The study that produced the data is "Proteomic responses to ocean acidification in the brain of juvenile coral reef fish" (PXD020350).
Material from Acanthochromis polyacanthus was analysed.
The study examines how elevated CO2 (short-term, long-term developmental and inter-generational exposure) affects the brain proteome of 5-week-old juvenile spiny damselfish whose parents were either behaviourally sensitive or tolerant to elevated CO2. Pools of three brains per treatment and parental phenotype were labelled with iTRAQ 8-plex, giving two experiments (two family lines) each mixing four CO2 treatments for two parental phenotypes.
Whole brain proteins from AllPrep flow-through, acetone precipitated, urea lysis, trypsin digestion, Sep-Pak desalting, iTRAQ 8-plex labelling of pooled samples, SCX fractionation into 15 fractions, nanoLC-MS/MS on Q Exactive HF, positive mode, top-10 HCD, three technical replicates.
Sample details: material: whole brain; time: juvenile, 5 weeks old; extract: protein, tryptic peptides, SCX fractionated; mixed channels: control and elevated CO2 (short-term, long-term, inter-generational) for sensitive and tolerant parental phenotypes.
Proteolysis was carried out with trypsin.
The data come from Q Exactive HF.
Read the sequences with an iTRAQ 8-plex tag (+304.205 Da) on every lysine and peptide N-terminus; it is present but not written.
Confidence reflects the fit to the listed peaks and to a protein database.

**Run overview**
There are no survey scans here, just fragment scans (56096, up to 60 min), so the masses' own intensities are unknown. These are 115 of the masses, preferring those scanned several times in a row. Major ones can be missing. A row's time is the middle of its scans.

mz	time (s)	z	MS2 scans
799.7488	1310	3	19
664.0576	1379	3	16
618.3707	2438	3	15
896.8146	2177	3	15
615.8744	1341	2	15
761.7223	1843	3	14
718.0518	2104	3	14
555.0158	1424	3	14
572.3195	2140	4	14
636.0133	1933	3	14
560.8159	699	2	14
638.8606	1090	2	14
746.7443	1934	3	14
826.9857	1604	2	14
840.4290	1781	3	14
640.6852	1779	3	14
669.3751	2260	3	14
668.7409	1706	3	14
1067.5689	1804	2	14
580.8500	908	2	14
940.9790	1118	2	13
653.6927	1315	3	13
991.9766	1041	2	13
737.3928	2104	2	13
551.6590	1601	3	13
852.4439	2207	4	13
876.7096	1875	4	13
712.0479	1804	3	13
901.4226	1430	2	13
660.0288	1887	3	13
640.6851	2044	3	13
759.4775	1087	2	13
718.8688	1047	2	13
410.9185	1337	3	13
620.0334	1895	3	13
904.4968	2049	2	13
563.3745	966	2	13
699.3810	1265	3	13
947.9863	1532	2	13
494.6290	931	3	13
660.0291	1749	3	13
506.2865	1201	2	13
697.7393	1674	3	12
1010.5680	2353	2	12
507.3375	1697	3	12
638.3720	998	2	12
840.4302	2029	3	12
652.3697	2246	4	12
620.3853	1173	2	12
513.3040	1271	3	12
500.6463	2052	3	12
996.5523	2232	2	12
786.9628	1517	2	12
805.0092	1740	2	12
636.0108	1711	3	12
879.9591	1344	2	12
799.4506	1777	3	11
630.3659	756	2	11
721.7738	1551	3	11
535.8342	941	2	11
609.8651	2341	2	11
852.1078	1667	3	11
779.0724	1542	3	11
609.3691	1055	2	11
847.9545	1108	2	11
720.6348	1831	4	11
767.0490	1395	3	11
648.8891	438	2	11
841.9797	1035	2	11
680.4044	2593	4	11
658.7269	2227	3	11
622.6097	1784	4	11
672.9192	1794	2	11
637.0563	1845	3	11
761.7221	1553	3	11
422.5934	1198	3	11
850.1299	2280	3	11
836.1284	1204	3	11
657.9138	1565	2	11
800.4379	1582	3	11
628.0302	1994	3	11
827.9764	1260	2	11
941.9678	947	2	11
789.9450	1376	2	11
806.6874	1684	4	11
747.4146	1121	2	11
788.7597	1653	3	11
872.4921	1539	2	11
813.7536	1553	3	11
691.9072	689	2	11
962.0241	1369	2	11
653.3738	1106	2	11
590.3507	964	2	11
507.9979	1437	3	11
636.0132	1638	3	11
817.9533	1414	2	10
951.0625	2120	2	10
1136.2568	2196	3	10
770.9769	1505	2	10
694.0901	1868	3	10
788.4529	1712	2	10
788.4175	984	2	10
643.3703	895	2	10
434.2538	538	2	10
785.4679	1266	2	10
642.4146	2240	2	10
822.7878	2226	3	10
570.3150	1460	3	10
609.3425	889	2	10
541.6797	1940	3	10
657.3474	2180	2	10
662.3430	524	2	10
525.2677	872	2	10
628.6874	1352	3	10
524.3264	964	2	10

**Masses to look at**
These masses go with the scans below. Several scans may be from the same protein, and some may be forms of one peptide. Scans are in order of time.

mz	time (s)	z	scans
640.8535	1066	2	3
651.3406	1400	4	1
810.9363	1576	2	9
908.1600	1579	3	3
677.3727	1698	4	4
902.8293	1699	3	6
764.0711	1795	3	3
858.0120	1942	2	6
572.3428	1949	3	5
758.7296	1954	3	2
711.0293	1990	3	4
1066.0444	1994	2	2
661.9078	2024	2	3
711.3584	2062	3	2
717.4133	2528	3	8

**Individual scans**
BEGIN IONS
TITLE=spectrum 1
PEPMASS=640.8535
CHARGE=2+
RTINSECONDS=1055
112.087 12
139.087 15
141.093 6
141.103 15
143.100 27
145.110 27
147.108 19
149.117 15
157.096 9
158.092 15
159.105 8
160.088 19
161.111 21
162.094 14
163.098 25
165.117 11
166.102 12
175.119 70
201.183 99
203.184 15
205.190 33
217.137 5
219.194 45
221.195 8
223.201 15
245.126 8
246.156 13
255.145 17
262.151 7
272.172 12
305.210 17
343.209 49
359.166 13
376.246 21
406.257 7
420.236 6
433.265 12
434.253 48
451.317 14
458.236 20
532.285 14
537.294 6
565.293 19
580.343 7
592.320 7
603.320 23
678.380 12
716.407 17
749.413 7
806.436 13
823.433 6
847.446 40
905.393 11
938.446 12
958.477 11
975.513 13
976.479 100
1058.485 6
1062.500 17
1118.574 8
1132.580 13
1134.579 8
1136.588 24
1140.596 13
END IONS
Plausible peptides:
* EMLAGVNSR, probability 0.90
Peak annotations:
m/z 112.087: immonium R-NH3
m/z 158.092: y1-NH3
m/z 175.119: y1
m/z 245.126: y2-NH3
m/z 262.151: y2
m/z 305.210: tag ion
m/z 359.166: y3-NH3
m/z 406.257: a1
m/z 434.253: b1
m/z 458.236: y4-NH3
m/z 532.285: y5
m/z 537.294: a2
m/z 565.293: b2
m/z 603.320: y6
m/z 678.380: b3
m/z 716.407: y7
m/z 749.413: b4
m/z 806.436: b5
m/z 847.446: y8

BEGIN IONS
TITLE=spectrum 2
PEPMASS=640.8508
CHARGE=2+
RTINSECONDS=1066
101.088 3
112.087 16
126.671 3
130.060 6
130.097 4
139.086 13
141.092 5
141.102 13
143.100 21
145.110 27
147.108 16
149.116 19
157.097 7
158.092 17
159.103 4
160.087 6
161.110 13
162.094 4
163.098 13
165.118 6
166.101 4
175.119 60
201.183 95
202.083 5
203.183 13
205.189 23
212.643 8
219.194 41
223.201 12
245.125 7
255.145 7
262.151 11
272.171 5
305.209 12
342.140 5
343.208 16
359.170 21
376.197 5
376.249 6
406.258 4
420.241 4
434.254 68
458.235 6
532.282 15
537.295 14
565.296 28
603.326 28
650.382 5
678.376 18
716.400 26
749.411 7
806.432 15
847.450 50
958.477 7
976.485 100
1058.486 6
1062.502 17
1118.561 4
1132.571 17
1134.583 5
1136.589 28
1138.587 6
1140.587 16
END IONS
The same precursor as scan 1 and at about the same time. The peaks in common include scan 1's b4, b5, y1, y2, y5, y6, y7 and y8.
Plausible peptides:
* EMLAGVNSR, probability 0.99
Peak annotations:
m/z 112.087: immonium R-NH3
m/z 158.092: y1-NH3
m/z 175.119: y1
m/z 245.125: y2-NH3
m/z 262.151: y2
m/z 305.209: tag ion
m/z 359.170: y3-NH3
m/z 376.197: y3
m/z 406.258: a1
m/z 434.254: b1
m/z 458.235: y4-NH3
m/z 532.282: y5
m/z 537.295: a2
m/z 565.296: b2
m/z 603.326: y6
m/z 650.382: a3
m/z 678.376: b3
m/z 716.400: y7
m/z 749.411: b4
m/z 806.432: b5
m/z 847.450: y8

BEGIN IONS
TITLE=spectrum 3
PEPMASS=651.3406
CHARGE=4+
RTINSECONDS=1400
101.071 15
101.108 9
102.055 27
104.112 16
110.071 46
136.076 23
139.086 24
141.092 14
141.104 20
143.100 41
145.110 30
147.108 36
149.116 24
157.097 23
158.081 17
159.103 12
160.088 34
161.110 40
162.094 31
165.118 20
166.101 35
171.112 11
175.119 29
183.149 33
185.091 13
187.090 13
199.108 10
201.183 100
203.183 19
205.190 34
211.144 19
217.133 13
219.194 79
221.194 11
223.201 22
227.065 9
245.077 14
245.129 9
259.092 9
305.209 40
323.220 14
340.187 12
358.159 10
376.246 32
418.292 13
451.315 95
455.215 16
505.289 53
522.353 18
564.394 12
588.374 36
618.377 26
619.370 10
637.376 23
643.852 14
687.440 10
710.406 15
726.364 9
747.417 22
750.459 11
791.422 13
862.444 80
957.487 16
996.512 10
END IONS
Plausible peptides:
* AEIEDPLEDPTTGDQVHK, probability 0.99
Peak annotations:
m/z 101.071: immonium Q
m/z 102.055: immonium E
m/z 110.071: immonium H
m/z 305.209: tag ion
m/z 340.187: internal-PLE
m/z 358.159: internal-IED
m/z 376.246: b1
m/z 451.315: y1
m/z 505.289: b2
m/z 588.374: y2
m/z 618.377: b3
m/z 643.852: y9²⁺
m/z 687.440: y3
m/z 747.417: b4
m/z 862.444: b5

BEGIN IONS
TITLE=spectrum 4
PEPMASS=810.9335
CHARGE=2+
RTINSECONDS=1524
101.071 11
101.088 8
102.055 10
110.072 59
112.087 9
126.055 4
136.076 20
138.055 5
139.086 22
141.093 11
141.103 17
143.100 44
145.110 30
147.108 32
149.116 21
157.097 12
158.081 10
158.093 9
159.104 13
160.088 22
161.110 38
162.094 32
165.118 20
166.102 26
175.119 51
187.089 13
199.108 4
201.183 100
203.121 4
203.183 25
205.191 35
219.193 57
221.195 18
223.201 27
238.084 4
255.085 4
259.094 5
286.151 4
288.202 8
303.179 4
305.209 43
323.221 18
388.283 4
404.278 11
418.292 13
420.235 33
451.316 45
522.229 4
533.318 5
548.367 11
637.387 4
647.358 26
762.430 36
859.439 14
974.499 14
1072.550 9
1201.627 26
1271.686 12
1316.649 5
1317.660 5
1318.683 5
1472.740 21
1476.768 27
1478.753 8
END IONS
Plausible peptides:
* DLNPDVNVFQR, probability 0.99
Peak annotations:
m/z 101.071: immonium Q
m/z 112.087: immonium R-NH3
m/z 158.093: y1-NH3
m/z 175.119: y1
m/z 286.151: y2-NH3
m/z 303.179: y2
m/z 305.209: tag ion
m/z 420.235: b1
m/z 533.318: b2
m/z 647.358: b3
m/z 762.430: y6
m/z 859.439: b5
m/z 974.499: y8
m/z 1072.550: b7
m/z 1201.627: y10
m/z 1318.683: b9

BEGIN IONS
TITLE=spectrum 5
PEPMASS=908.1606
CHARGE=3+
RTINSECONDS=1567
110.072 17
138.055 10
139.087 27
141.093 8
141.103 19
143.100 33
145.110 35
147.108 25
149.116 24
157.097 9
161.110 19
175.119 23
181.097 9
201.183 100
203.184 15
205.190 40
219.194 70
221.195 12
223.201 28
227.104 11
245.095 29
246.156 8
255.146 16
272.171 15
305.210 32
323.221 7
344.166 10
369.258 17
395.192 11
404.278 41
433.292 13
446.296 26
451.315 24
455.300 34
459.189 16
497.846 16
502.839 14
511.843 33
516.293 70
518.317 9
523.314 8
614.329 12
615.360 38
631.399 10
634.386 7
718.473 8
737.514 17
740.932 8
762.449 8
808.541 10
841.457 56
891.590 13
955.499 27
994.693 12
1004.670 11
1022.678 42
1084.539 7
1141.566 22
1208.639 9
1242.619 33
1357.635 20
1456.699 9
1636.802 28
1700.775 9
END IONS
Plausible peptides:
* KATIPM(ox)VDTGENPEVPFPR, probability 0.99
Peak annotations:
m/z 175.119: y1
m/z 227.104: internal-PE
m/z 245.095: internal-PM(ox)
m/z 255.146: y2-NH3
m/z 272.171: y2
m/z 305.210: tag ion
m/z 344.166: internal-PM(ox)V
m/z 369.258: b1²⁺
m/z 446.296: b3-H2O²⁺
m/z 455.300: b3²⁺
m/z 459.189: internal-PM(ox)VD
m/z 502.839: b4-H2O²⁺
m/z 511.843: b4²⁺
m/z 516.293: y4
m/z 615.360: y5
m/z 737.514: b1
m/z 740.932: b8²⁺
m/z 808.541: b2
m/z 841.457: y7
m/z 891.590: b3-H2O
m/z 955.499: y8
m/z 1004.670: b4-H2O
m/z 1022.678: b4
m/z 1084.539: y9
m/z 1141.566: y10
m/z 1242.619: y11
m/z 1357.635: y12
m/z 1456.699: y13
m/z 1636.802: y15-CH4SO
m/z 1700.775: y15

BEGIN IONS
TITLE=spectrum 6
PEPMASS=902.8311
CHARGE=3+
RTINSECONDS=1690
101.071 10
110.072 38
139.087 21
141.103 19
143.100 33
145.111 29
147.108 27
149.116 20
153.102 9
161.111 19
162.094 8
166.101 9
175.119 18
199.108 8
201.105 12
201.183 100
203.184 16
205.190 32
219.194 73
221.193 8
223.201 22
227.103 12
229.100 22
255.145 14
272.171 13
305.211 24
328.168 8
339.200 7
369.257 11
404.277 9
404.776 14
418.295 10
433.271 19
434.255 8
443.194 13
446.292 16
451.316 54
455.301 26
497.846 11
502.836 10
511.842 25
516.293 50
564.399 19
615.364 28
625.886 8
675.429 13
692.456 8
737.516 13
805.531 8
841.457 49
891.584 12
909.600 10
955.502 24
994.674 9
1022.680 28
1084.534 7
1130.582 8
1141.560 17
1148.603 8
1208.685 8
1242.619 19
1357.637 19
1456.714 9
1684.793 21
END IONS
Against scan 5, this peptide measures about 15.99 Da lighter. The peaks in common include scan 5's y5, y7, y8, y9, y10, y11, y12 and y13. Moved by the same mass: scan 5's y15 to 1684.793.
Plausible peptides:
* KATIPMVDTGENPEVPFPR, probability 0.99
Peak annotations:
m/z 175.119: y1
m/z 255.145: y2-NH3
m/z 272.171: y2
m/z 305.211: tag ion
m/z 328.168: internal-PMV
m/z 369.257: b1²⁺
m/z 404.776: b2²⁺
m/z 443.194: internal-PMVD
m/z 446.292: b3-H2O²⁺
m/z 455.301: b3²⁺
m/z 502.836: b4-H2O²⁺
m/z 511.842: b4²⁺
m/z 516.293: y4
m/z 615.364: y5
m/z 625.886: b6²⁺
m/z 675.429: b7²⁺
m/z 737.516: b1
m/z 841.457: y7
m/z 891.584: b3-H2O
m/z 909.600: b3
m/z 955.502: y8
m/z 1022.680: b4
m/z 1084.534: y9
m/z 1141.560: y10
m/z 1242.619: y11
m/z 1357.637: y12
m/z 1456.714: y13
m/z 1684.793: y15

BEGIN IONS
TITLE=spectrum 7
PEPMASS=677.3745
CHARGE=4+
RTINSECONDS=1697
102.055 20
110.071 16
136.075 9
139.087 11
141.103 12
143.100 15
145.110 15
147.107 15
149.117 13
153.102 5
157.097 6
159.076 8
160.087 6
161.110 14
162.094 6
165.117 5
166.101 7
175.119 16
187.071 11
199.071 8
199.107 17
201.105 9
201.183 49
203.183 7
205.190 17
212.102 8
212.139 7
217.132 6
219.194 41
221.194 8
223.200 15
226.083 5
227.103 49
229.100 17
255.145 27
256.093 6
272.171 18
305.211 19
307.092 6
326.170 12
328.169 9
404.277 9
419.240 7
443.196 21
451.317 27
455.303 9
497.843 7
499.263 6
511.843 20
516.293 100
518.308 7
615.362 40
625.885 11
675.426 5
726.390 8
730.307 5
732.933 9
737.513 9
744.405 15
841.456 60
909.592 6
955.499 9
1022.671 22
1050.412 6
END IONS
The same neutral mass as scan 6, at another charge and at about the same time. Recurring here: that scan's b6²⁺, b7²⁺, y1, y2, y4, y5, y7 and y8.
Plausible peptides:
* KATIPMVDTGENPEVPFPR, probability 0.99
Peak annotations:
m/z 102.055: immonium E
m/z 159.076: internal-TG
m/z 175.119: y1
m/z 187.071: internal-GE
m/z 199.107: internal-PE-CO
m/z 201.105: internal-PM-CO
m/z 212.102: internal-NP
m/z 227.103: internal-PE
m/z 229.100: internal-PM
m/z 255.145: y2-NH3
m/z 272.171: y2
m/z 305.211: tag ion
m/z 326.170: internal-PEV
m/z 328.169: internal-PMV
m/z 419.240: y3
m/z 443.196: internal-PMVD
m/z 455.303: b3²⁺
m/z 499.263: y4-NH3
m/z 511.843: b4²⁺
m/z 516.293: y4
m/z 615.362: y5
m/z 625.885: b6²⁺
m/z 675.426: b7²⁺
m/z 726.390: y6-H2O
m/z 732.933: b8²⁺
m/z 737.513: b1
m/z 744.405: y6
m/z 841.456: y7
m/z 909.592: b3
m/z 955.499: y8

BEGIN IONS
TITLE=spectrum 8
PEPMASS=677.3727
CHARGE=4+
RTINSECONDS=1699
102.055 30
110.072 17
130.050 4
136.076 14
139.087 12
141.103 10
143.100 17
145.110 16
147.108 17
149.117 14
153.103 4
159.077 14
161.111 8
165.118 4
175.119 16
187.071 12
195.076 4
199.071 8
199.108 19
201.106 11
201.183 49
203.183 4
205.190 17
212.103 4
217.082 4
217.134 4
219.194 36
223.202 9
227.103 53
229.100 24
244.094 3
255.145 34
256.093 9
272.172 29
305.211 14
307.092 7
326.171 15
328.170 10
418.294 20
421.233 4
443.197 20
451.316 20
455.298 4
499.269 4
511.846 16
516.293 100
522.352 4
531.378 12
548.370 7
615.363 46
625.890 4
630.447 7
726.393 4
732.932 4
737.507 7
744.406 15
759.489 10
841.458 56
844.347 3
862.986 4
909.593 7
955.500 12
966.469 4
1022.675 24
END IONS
Same precursor as scan 7 and at about the same time. Recurring here: scan 7's b8²⁺, y1, y2, y4, y5, y6, y7 and y8.
Plausible peptides:
* KATIPMVDTGENPEVPFPR, probability 0.99
Peak annotations:
m/z 102.055: immonium E
m/z 175.119: y1
m/z 255.145: y2-NH3
m/z 272.172: y2
m/z 305.211: tag ion
m/z 326.171: internal-PEV
m/z 328.170: internal-PMV
m/z 421.233: y7²⁺
m/z 443.197: internal-PMVD
m/z 455.298: b3²⁺
m/z 499.269: y4-NH3
m/z 511.846: b4²⁺
m/z 516.293: y4
m/z 615.363: y5
m/z 625.890: b6²⁺
m/z 726.393: y6-H2O
m/z 732.932: b8²⁺
m/z 737.507: b1
m/z 744.406: y6
m/z 841.458: y7
m/z 909.593: b3
m/z 955.500: y8
m/z 1022.675: b4

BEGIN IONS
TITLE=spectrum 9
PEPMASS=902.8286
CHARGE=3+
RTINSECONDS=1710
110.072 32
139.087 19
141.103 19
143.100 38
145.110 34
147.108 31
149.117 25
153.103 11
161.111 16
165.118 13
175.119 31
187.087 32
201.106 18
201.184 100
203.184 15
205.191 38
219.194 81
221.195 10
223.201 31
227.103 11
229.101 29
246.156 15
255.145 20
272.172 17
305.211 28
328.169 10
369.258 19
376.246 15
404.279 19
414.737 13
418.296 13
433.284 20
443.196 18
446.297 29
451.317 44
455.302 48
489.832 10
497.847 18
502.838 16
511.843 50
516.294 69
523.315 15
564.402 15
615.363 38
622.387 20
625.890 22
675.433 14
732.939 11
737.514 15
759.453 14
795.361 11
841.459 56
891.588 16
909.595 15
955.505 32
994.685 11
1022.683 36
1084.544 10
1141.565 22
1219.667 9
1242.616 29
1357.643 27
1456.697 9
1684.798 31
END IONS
Same neutral mass as scan 8, at another charge and at about the same time. Shared peaks include that scan's b6²⁺, b8²⁺, y1, y2, y4, y5, y7 and y8.
Plausible peptides:
* KATIPMVDTGENPEVPFPR, probability 0.99
Peak annotations:
m/z 175.119: y1
m/z 201.106: internal-PM-CO
m/z 227.103: internal-PE
m/z 229.101: internal-PM
m/z 255.145: y2-NH3
m/z 272.172: y2
m/z 305.211: tag ion
m/z 328.169: internal-PMV
m/z 369.258: b1²⁺
m/z 443.196: internal-PMVD
m/z 446.297: b3-H2O²⁺
m/z 455.302: b3²⁺
m/z 502.838: b4-H2O²⁺
m/z 511.843: b4²⁺
m/z 516.294: y4
m/z 615.363: y5
m/z 625.890: b6²⁺
m/z 675.433: b7²⁺
m/z 732.939: b8²⁺
m/z 737.514: b1
m/z 841.459: y7
m/z 891.588: b3-H2O
m/z 909.595: b3
m/z 955.505: y8
m/z 994.685: a4
m/z 1022.683: b4
m/z 1084.544: y9
m/z 1141.565: y10
m/z 1242.616: y11
m/z 1357.643: y12
m/z 1456.697: y13
m/z 1684.798: y15

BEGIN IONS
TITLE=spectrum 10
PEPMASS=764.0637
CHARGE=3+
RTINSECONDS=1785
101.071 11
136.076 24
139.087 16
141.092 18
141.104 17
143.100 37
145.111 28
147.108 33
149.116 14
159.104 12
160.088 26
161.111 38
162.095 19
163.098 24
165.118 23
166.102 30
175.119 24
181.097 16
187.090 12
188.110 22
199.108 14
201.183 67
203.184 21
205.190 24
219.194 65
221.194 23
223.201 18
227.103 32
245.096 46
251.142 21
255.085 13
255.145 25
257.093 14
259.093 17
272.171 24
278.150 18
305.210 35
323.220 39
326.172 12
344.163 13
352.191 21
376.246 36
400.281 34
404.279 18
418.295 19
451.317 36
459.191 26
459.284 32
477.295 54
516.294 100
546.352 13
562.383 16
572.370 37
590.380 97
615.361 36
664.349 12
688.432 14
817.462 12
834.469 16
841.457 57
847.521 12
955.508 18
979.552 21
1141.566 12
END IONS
Relative to scan 5, this peptide measures about 432.29 Da lighter. Shared peaks include scan 5's y1, y2, y4, y5, y7, y8 and y10. Moved by the same mass: scan 5's b2 to 376.246 (b1 here), b4 to 590.380 (b3 here).
Plausible peptides:
* ATIPM(ox)VDTGENPEVPFPR, probability 0.99
Peak annotations:
m/z 175.119: y1
m/z 255.145: y2-NH3
m/z 272.171: y2
m/z 305.210: tag ion
m/z 326.172: internal-PEV
m/z 344.163: internal-PM(ox)V
m/z 376.246: b1
m/z 459.191: internal-PM(ox)VD
m/z 459.284: b2-H2O
m/z 477.295: b2
m/z 516.294: y4
m/z 562.383: a3
m/z 572.370: b3-H2O
m/z 590.380: b3
m/z 615.361: y5
m/z 834.469: b5
m/z 841.457: y7
m/z 955.508: y8
m/z 1141.566: y10

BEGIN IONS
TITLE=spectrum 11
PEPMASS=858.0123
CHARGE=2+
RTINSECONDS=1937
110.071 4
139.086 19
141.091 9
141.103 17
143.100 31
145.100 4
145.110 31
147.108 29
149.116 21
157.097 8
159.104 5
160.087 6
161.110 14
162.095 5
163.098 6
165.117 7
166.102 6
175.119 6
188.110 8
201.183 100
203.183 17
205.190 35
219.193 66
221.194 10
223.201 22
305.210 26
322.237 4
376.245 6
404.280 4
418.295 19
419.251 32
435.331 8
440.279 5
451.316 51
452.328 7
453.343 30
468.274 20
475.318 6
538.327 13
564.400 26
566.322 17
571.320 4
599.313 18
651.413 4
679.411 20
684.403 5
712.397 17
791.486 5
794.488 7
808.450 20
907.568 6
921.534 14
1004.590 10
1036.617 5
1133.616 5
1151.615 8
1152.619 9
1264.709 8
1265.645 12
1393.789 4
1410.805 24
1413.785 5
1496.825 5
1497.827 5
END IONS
Plausible peptides:
* NFLELTELK, probability 0.99
Peak annotations:
m/z 305.210: tag ion
m/z 419.251: b1
m/z 451.316: y1
m/z 538.327: a2
m/z 564.400: y2
m/z 566.322: b2
m/z 651.413: a3
m/z 679.411: b3
m/z 794.488: y4
m/z 808.450: b4
m/z 907.568: y5
m/z 921.534: b5
m/z 1036.617: y6
m/z 1133.616: b7-H2O
m/z 1151.615: b7
m/z 1152.619: b7 iso1
m/z 1264.709: b8

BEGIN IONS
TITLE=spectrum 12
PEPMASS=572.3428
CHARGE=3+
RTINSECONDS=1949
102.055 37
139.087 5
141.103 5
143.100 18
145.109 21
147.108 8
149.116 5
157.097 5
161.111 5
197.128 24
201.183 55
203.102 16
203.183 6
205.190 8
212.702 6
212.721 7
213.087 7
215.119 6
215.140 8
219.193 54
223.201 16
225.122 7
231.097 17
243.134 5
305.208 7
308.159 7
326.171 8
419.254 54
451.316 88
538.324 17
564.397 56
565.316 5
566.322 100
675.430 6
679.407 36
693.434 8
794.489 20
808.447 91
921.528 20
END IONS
Same neutral mass as scan 11, in a different charge state and at about the same time. Shared peaks include that scan's b1, b2, b3, b4, b5, y1, y2 and y4.
Plausible peptides:
* NFLELTELK, probability 0.99
Peak annotations:
m/z 102.055: immonium E
m/z 197.128: internal-LT-H2O
m/z 203.102: internal-TE-CO
m/z 213.087: internal-TE-H2O
m/z 215.140: internal-LT
m/z 225.122: internal-LE-H2O
m/z 231.097: internal-TE
m/z 243.134: internal-LE
m/z 305.208: tag ion
m/z 419.254: b1
m/z 451.316: y1
m/z 538.324: a2
m/z 564.397: y2
m/z 566.322: b2
m/z 675.430: y3-H2O
m/z 679.407: b3
m/z 794.489: y4
m/z 808.447: b4
m/z 921.528: b5

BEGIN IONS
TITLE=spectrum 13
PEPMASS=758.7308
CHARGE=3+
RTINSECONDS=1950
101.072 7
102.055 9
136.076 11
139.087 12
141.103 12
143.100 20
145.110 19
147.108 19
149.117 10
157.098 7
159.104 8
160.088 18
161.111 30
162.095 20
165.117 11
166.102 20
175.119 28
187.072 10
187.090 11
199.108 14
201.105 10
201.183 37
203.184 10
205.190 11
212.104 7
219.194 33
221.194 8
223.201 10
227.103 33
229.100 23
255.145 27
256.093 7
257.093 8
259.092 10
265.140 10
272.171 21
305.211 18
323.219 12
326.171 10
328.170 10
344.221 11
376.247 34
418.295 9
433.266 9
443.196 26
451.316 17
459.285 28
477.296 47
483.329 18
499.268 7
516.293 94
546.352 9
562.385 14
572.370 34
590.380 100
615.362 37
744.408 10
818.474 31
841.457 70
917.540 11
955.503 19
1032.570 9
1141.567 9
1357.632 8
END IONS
Against scan 10, this peptide measures about 16.00 Da lighter. Recurring here: that scan's b3, y1, y2, y4, y5, y7, y8 and y10. Shifted by that mass: scan 10's b5 to 818.474.
Plausible peptides:
* ATIPMVDTGENPEVPFPR, probability 0.99
Peak annotations:
m/z 102.055: immonium E
m/z 175.119: y1
m/z 187.072: internal-GE
m/z 199.108: internal-PE-CO
m/z 201.105: internal-PM-CO
m/z 212.104: internal-NP
m/z 227.103: internal-PE
m/z 229.100: internal-PM
m/z 255.145: y2-NH3
m/z 272.171: y2
m/z 305.211: tag ion
m/z 326.171: internal-PEV
m/z 328.170: internal-PMV
m/z 376.247: b1
m/z 443.196: internal-PMVD
m/z 459.285: b2-H2O
m/z 477.296: b2
m/z 499.268: y4-NH3
m/z 516.293: y4
m/z 562.385: a3
m/z 572.370: b3-H2O
m/z 590.380: b3
m/z 615.362: y5
m/z 744.408: y6
m/z 818.474: b5
m/z 841.457: y7
m/z 917.540: b6
m/z 955.503: y8
m/z 1032.570: b7
m/z 1141.567: y10
m/z 1357.632: y12

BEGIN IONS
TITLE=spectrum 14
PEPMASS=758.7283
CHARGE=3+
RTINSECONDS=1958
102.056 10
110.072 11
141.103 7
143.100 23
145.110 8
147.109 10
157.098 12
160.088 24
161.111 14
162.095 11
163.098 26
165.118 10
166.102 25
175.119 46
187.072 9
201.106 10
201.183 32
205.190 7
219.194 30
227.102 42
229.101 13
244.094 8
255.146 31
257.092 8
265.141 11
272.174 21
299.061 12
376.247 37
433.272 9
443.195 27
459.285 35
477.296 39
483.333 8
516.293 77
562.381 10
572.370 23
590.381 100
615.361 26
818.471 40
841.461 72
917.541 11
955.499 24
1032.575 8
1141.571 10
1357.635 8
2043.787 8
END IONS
The same precursor as scan 13 and at about the same time. The peaks in common include that scan's y1, y2, y4, y5, y7, y8, y10 and y12.
Plausible peptides:
* ATIPMVDTGENPEVPFPR, probability 0.99
Peak annotations:
m/z 102.056: immonium E
m/z 175.119: y1
m/z 187.072: internal-GE
m/z 201.106: internal-PM-CO
m/z 227.102: internal-PE
m/z 229.101: internal-PM
m/z 244.094: internal-EN
m/z 255.146: y2-NH3
m/z 272.174: y2
m/z 376.247: b1
m/z 443.195: internal-PMVD
m/z 459.285: b2-H2O
m/z 477.296: b2
m/z 516.293: y4
m/z 562.381: a3
m/z 572.370: b3-H2O
m/z 590.381: b3
m/z 615.361: y5
m/z 818.471: b5
m/z 841.461: y7
m/z 917.541: b6
m/z 955.499: y8
m/z 1032.575: b7
m/z 1141.571: y10
m/z 1357.635: y12

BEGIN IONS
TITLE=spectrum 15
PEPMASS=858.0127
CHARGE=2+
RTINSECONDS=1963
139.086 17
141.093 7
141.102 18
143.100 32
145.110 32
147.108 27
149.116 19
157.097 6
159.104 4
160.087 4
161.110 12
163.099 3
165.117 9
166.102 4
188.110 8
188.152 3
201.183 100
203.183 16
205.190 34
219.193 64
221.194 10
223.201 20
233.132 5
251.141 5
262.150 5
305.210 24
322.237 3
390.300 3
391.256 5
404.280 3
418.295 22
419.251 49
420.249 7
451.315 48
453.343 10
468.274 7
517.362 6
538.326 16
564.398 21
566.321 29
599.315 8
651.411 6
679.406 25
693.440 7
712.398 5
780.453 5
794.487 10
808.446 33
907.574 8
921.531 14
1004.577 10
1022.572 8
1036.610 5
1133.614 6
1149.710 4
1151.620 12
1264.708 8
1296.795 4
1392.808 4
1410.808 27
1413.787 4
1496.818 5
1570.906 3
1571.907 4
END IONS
The same precursor as scan 11 and at about the same time. Recurring here: scan 11's b5, b7, b8, y1, y2, y4, y5 and y6.
Plausible peptides:
* NFLELTELK, probability 0.99
Peak annotations:
m/z 305.210: tag ion
m/z 391.256: a1
m/z 419.251: b1
m/z 451.315: y1
m/z 538.326: a2
m/z 564.398: y2
m/z 566.321: b2
m/z 651.411: a3
m/z 679.406: b3
m/z 693.440: y3
m/z 780.453: a4
m/z 794.487: y4
m/z 808.446: b4
m/z 907.574: y5
m/z 921.531: b5
m/z 1004.577: b6-H2O
m/z 1022.572: b6
m/z 1036.610: y6
m/z 1133.614: b7-H2O
m/z 1149.710: y7
m/z 1151.620: b7
m/z 1264.708: b8

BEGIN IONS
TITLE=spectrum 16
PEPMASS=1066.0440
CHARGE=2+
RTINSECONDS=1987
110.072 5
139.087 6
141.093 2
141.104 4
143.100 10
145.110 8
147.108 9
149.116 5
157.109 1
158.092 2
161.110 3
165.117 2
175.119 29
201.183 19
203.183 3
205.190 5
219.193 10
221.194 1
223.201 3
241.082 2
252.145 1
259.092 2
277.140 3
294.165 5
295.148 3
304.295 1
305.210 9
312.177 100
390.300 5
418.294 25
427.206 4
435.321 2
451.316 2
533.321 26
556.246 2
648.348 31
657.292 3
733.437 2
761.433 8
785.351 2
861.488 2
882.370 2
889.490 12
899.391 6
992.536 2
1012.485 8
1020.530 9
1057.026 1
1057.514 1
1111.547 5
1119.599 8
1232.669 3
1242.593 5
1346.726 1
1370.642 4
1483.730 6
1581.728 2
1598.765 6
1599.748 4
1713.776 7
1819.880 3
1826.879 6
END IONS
Plausible peptides:
* IDDLQMVLNQTEDHR, probability 0.99
Peak annotations:
m/z 110.072: immonium H
m/z 157.109: y1-H2O
m/z 158.092: y1-NH3
m/z 175.119: y1
m/z 294.165: y2-H2O
m/z 295.148: y2-NH3
m/z 305.210: tag ion
m/z 312.177: y2
m/z 390.300: a1
m/z 418.294: b1
m/z 427.206: y3
m/z 533.321: b2
m/z 556.246: y4
m/z 648.348: b3
m/z 657.292: y5
m/z 733.437: a4
m/z 761.433: b4
m/z 785.351: y6
m/z 882.370: y7-NH3
m/z 889.490: b5
m/z 899.391: y7
m/z 992.536: a6
m/z 1012.485: y8
m/z 1020.530: b6
m/z 1057.026: p-H2O²⁺
m/z 1057.514: p-NH3²⁺
m/z 1111.547: y9
m/z 1119.599: b7
m/z 1242.593: y10
m/z 1346.726: b9
m/z 1370.642: y11
m/z 1483.730: y12
m/z 1581.728: y13-NH3
m/z 1598.765: y13
m/z 1713.776: y14

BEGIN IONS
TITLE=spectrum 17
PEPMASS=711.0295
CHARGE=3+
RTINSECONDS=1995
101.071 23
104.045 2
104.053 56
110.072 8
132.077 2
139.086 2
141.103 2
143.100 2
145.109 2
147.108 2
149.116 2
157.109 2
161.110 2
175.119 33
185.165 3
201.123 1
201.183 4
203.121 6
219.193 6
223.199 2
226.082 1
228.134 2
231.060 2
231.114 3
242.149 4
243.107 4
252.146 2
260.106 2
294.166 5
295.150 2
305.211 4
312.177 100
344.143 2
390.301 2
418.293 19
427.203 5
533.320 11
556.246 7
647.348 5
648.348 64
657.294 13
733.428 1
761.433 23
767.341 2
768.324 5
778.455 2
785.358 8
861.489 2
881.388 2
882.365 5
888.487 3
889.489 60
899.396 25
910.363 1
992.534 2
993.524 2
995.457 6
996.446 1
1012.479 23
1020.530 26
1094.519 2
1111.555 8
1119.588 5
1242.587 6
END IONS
Same neutral mass as scan 16, in a different charge state and at about the same time. Recurring here: that scan's y3, y4, y5, y6, y7, y8, y9 and y10.
Plausible peptides:
* IDDLQMVLNQTEDHR, probability 0.99
Peak annotations:
m/z 101.071: immonium Q
m/z 104.053: immonium M
m/z 110.072: immonium H
m/z 157.109: y1-H2O
m/z 175.119: y1
m/z 203.121: internal-MV-CO
m/z 228.134: internal-LN
m/z 231.060: internal-DD
m/z 231.114: internal-MV
m/z 242.149: internal-LQ
m/z 243.107: internal-NQ
m/z 260.106: internal-QM
m/z 294.166: y2-H2O
m/z 295.150: y2-NH3
m/z 305.211: tag ion
m/z 312.177: y2
m/z 344.143: internal-DDL
m/z 390.301: a1
m/z 418.293: b1
m/z 427.203: y3
m/z 533.320: b2
m/z 556.246: y4
m/z 648.348: b3
m/z 657.294: y5
m/z 761.433: b4
m/z 767.341: y6-H2O
m/z 768.324: y6-NH3
m/z 785.358: y6
m/z 881.388: y7-H2O
m/z 882.365: y7-NH3
m/z 889.489: b5
m/z 899.396: y7
m/z 992.534: a6
m/z 995.457: y8-NH3
m/z 1012.479: y8
m/z 1020.530: b6
m/z 1094.519: y9-NH3
m/z 1111.555: y9
m/z 1119.588: b7
m/z 1242.587: y10

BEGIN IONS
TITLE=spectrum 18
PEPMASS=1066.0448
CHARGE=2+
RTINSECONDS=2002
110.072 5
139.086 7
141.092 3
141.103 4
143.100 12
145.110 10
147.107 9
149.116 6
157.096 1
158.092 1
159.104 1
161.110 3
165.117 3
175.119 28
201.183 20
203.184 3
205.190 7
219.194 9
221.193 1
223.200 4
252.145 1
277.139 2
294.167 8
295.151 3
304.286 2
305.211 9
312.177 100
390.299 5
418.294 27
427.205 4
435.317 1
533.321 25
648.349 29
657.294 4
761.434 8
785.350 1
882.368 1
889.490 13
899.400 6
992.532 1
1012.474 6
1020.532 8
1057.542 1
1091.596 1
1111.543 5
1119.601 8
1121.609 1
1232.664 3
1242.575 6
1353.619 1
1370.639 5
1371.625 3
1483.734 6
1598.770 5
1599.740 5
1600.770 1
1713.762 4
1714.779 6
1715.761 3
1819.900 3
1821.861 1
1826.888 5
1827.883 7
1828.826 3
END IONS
The same precursor as scan 16 and at about the same time. Shared peaks include that scan's y7, y8, y9, y10, y11, y12, y13 and y14.
Plausible peptides:
* IDDLQMVLNQTEDHR, probability 0.99
Peak annotations:
m/z 110.072: immonium H
m/z 158.092: y1-NH3
m/z 175.119: y1
m/z 294.167: y2-H2O
m/z 295.151: y2-NH3
m/z 305.211: tag ion
m/z 312.177: y2
m/z 390.299: a1
m/z 418.294: b1
m/z 427.205: y3
m/z 533.321: b2
m/z 648.349: b3
m/z 657.294: y5
m/z 761.434: b4
m/z 785.350: y6
m/z 882.368: y7-NH3
m/z 889.490: b5
m/z 899.400: y7
m/z 992.532: a6
m/z 1012.474: y8
m/z 1020.532: b6
m/z 1111.543: y9
m/z 1119.601: b7
m/z 1242.575: y10
m/z 1353.619: y11-NH3
m/z 1370.639: y11
m/z 1483.734: y12
m/z 1598.770: y13
m/z 1713.762: y14
m/z 1714.779: y14 iso1
m/z 1819.900: b13

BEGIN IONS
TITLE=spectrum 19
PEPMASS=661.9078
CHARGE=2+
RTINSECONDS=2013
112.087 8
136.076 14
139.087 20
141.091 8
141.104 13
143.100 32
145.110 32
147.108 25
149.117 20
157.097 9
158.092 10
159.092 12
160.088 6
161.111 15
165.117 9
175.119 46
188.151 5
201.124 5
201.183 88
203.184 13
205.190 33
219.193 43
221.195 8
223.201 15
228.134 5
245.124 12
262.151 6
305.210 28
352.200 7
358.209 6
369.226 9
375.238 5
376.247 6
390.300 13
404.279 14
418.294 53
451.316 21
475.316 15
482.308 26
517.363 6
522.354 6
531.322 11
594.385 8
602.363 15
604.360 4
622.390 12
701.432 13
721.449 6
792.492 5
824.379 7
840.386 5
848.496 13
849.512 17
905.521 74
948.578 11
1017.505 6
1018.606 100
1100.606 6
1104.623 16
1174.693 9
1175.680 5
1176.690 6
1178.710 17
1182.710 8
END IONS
Plausible peptides:
* LGFVAGVISR, probability 0.99
Peak annotations:
m/z 112.087: immonium R-NH3
m/z 158.092: y1-NH3
m/z 175.119: y1
m/z 228.134: internal-VAG
m/z 245.124: y2-NH3
m/z 262.151: y2
m/z 358.209: y3-NH3
m/z 375.238: y3
m/z 390.300: a1
m/z 418.294: b1
m/z 475.316: b2
m/z 531.322: y5
m/z 594.385: a3
m/z 602.363: y6
m/z 622.390: b3
m/z 701.432: y7
m/z 721.449: b4
m/z 792.492: b5
m/z 848.496: y8
m/z 849.512: b6
m/z 905.521: y9
m/z 948.578: b7

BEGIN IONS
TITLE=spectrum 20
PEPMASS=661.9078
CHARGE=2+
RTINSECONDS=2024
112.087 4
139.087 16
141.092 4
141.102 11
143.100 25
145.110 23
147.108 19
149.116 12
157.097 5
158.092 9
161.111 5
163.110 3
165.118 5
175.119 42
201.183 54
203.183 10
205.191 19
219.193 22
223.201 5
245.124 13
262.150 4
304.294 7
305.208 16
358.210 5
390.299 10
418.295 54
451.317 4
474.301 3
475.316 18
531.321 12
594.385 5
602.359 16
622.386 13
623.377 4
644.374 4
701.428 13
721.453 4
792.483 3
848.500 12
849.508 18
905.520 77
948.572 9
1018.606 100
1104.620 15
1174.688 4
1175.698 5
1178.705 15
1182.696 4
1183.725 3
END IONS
The same precursor as scan 19 and at about the same time. Shared peaks include scan 19's b7, y1, y2, y5, y6, y7, y8 and y9.
Plausible peptides:
* LGFVAGVISR, probability 0.99
Peak annotations:
m/z 112.087: immonium R-NH3
m/z 157.097: internal-GV
m/z 158.092: y1-NH3
m/z 175.119: y1
m/z 245.124: y2-NH3
m/z 262.150: y2
m/z 358.210: y3-NH3
m/z 390.299: a1
m/z 418.295: b1
m/z 474.301: y4
m/z 475.316: b2
m/z 531.321: y5
m/z 594.385: a3
m/z 602.359: y6
m/z 622.386: b3
m/z 701.428: y7
m/z 721.453: b4
m/z 792.483: b5
m/z 848.500: y8
m/z 849.508: b6
m/z 905.520: y9
m/z 948.572: b7

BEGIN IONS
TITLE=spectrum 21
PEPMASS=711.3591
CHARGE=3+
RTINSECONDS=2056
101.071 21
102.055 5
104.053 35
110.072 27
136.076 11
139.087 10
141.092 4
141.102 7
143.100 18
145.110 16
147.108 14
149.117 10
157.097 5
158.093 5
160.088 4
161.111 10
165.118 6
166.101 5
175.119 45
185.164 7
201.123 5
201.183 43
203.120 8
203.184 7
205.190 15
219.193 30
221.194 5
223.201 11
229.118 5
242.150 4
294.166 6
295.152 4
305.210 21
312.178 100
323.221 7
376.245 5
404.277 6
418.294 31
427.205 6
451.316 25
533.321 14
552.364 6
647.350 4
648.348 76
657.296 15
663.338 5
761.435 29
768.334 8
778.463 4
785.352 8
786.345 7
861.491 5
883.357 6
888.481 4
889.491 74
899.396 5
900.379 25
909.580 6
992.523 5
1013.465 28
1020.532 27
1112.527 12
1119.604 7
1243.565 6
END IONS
Relative to scan 18, this peptide measures about 0.98 Da heavier. Shared peaks include scan 18's b5, b6, b7, y1, y2, y3, y5 and y6. Shifted by that mass: scan 18's y7 to 900.379, y8 to 1013.465, y9 to 1112.527, y10 to 1243.565.
Plausible peptides:
* IDDLQMVLN(deam)QTEDHR, probability 0.85
* IDDLQMVLNQ(deam)TEDHR, probability 0.15
Peak annotations under the best match:
m/z 101.071: immonium Q
m/z 102.055: immonium E
m/z 104.053: immonium M
m/z 110.072: immonium H
m/z 158.093: y1-NH3
m/z 175.119: y1
m/z 201.123: internal-DL-CO
m/z 229.118: internal-DL
m/z 242.150: internal-LQ
m/z 294.166: y2-H2O
m/z 295.152: y2-NH3
m/z 305.210: tag ion
m/z 312.178: y2
m/z 418.294: b1
m/z 427.205: y3
m/z 533.321: b2
m/z 648.348: b3
m/z 657.296: y5
m/z 761.435: b4
m/z 768.334: y6-NH3
m/z 785.352: y6
m/z 861.491: a5
m/z 883.357: y7-NH3
m/z 889.491: b5
m/z 900.379: y7
m/z 1013.465: y8
m/z 1020.532: b6
m/z 1112.527: y9
m/z 1119.604: b7
m/z 1243.565: y10

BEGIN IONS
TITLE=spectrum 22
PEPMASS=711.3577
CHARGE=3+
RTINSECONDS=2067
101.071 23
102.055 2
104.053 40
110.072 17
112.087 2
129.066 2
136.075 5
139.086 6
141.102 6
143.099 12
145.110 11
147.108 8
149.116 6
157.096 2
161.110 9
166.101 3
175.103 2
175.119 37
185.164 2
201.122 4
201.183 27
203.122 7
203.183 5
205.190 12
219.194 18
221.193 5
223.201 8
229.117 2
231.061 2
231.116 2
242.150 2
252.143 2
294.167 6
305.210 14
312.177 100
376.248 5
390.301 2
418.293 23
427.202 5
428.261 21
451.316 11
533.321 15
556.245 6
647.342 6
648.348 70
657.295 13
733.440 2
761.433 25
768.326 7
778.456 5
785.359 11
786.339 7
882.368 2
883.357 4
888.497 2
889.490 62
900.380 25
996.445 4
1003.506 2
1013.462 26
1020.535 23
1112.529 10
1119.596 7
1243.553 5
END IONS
The same precursor as scan 21 and at about the same time. A modification may sit on another residue here, which would move the fragments between the two sites. The peaks in common include scan 21's y1, y2, y3, y5, y7, y8, y9 and y10.
Plausible peptides:
* IDDLQMVLNQ(deam)TEDHR, probability 0.70
* IDDLQMVLN(deam)QTEDHR, probability 0.30
Peak annotations under the best match:
m/z 101.071: immonium Q
m/z 102.055: immonium E
m/z 104.053: immonium M
m/z 110.072: immonium H
m/z 112.087: immonium R-NH3
m/z 175.119: y1
m/z 201.122: internal-DL-CO
m/z 203.122: internal-MV-CO
m/z 229.117: internal-DL
m/z 231.061: internal-DD
m/z 231.116: internal-MV
m/z 242.150: internal-LQ
m/z 294.167: y2-H2O
m/z 305.210: tag ion
m/z 312.177: y2
m/z 390.301: a1
m/z 418.293: b1
m/z 427.202: y3
m/z 533.321: b2
m/z 556.245: y4
m/z 648.348: b3
m/z 657.295: y5
m/z 733.440: a4
m/z 761.433: b4
m/z 768.326: y6-H2O
m/z 786.339: y6
m/z 882.368: y7-H2O
m/z 883.357: y7-NH3
m/z 889.490: b5
m/z 900.380: y7
m/z 996.445: y8-NH3
m/z 1003.506: b6-NH3
m/z 1013.462: y8
m/z 1020.535: b6
m/z 1112.529: y9
m/z 1119.596: b7
m/z 1243.553: y10

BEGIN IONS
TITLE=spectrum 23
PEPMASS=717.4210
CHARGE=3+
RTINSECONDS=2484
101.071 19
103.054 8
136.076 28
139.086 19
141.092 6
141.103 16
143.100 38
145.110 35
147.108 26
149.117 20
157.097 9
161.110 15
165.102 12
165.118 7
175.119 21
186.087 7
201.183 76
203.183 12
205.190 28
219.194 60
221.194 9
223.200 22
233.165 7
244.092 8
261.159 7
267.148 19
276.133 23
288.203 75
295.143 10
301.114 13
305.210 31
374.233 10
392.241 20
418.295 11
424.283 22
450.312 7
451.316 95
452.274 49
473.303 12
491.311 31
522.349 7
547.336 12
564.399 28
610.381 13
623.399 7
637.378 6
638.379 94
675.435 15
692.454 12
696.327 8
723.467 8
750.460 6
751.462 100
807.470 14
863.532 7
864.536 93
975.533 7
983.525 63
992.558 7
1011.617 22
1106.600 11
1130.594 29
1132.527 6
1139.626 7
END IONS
Plausible peptides:
* SVFIIFFQGDQLK, probability 0.99
Peak annotations:
m/z 101.071: immonium Q
m/z 301.114: internal-QGD
m/z 305.210: tag ion
m/z 392.241: b1
m/z 451.316: y1
m/z 473.303: b2-H2O
m/z 491.311: b2
m/z 564.399: y2
m/z 610.381: a3
m/z 638.379: b3
m/z 675.435: y3-NH3
m/z 692.454: y3
m/z 723.467: a4
m/z 751.462: b4
m/z 807.470: y4
m/z 864.536: b5
m/z 975.533: y6-NH3
m/z 992.558: y6
m/z 1011.617: b6
m/z 1139.626: y7

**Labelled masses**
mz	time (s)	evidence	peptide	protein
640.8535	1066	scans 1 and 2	EMLAGVNSR	V-type proton ATPase subunit a (A0A3Q1FTF3)
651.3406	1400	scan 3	AEIEDPLEDPTTGDQVHK	V-type proton ATPase subunit a (A0A3Q1FTF3)
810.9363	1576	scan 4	DLNPDVNVFQR	V-type proton ATPase subunit a (A0A3Q1FTF3)
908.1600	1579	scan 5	KATIPM(ox)VDTGENPEVPFPR	V-type proton ATPase subunit a (A0A3Q1FTF3)
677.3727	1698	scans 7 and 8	KATIPMVDTGENPEVPFPR	V-type proton ATPase subunit a (A0A3Q1FTF3)
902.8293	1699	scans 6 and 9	KATIPMVDTGENPEVPFPR	V-type proton ATPase subunit a (A0A3Q1FTF3)
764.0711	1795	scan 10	ATIPM(ox)VDTGENPEVPFPR	V-type proton ATPase subunit a (A0A3Q1FTF3)
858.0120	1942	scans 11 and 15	NFLELTELK	V-type proton ATPase subunit a (A0A3Q1FTF3)
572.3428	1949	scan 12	NFLELTELK	V-type proton ATPase subunit a (A0A3Q1FTF3)
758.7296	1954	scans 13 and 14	ATIPMVDTGENPEVPFPR	V-type proton ATPase subunit a (A0A3Q1FTF3)
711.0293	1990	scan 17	IDDLQMVLNQTEDHR	V-type proton ATPase subunit a (A0A3Q1FTF3)
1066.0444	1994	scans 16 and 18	IDDLQMVLNQTEDHR	V-type proton ATPase subunit a (A0A3Q1FTF3)
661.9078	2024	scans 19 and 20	LGFVAGVISR	V-type proton ATPase subunit a (A0A3Q1FTF3)
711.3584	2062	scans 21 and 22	IDDLQMVLN(deam)QTEDHR (site uncertain)	V-type proton ATPase subunit a (A0A3Q1FTF3)
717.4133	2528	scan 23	SVFIIFFQGDQLK	V-type proton ATPase subunit a (A0A3Q1FTF3)

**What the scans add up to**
- Scans 1, 2, 3, 4, 5, 6, 7, 8, 9, 10, 11, 12, 13, 14, 15, 16, 17, 18, 19, 20, 21, 22 and 23: 9 peptides of V-type proton ATPase subunit a (A0A3Q1FTF3). These scans cover residues 39-49, 74-92, 111-119, 158-167, 190-220 and 246-269 of its 824 residues.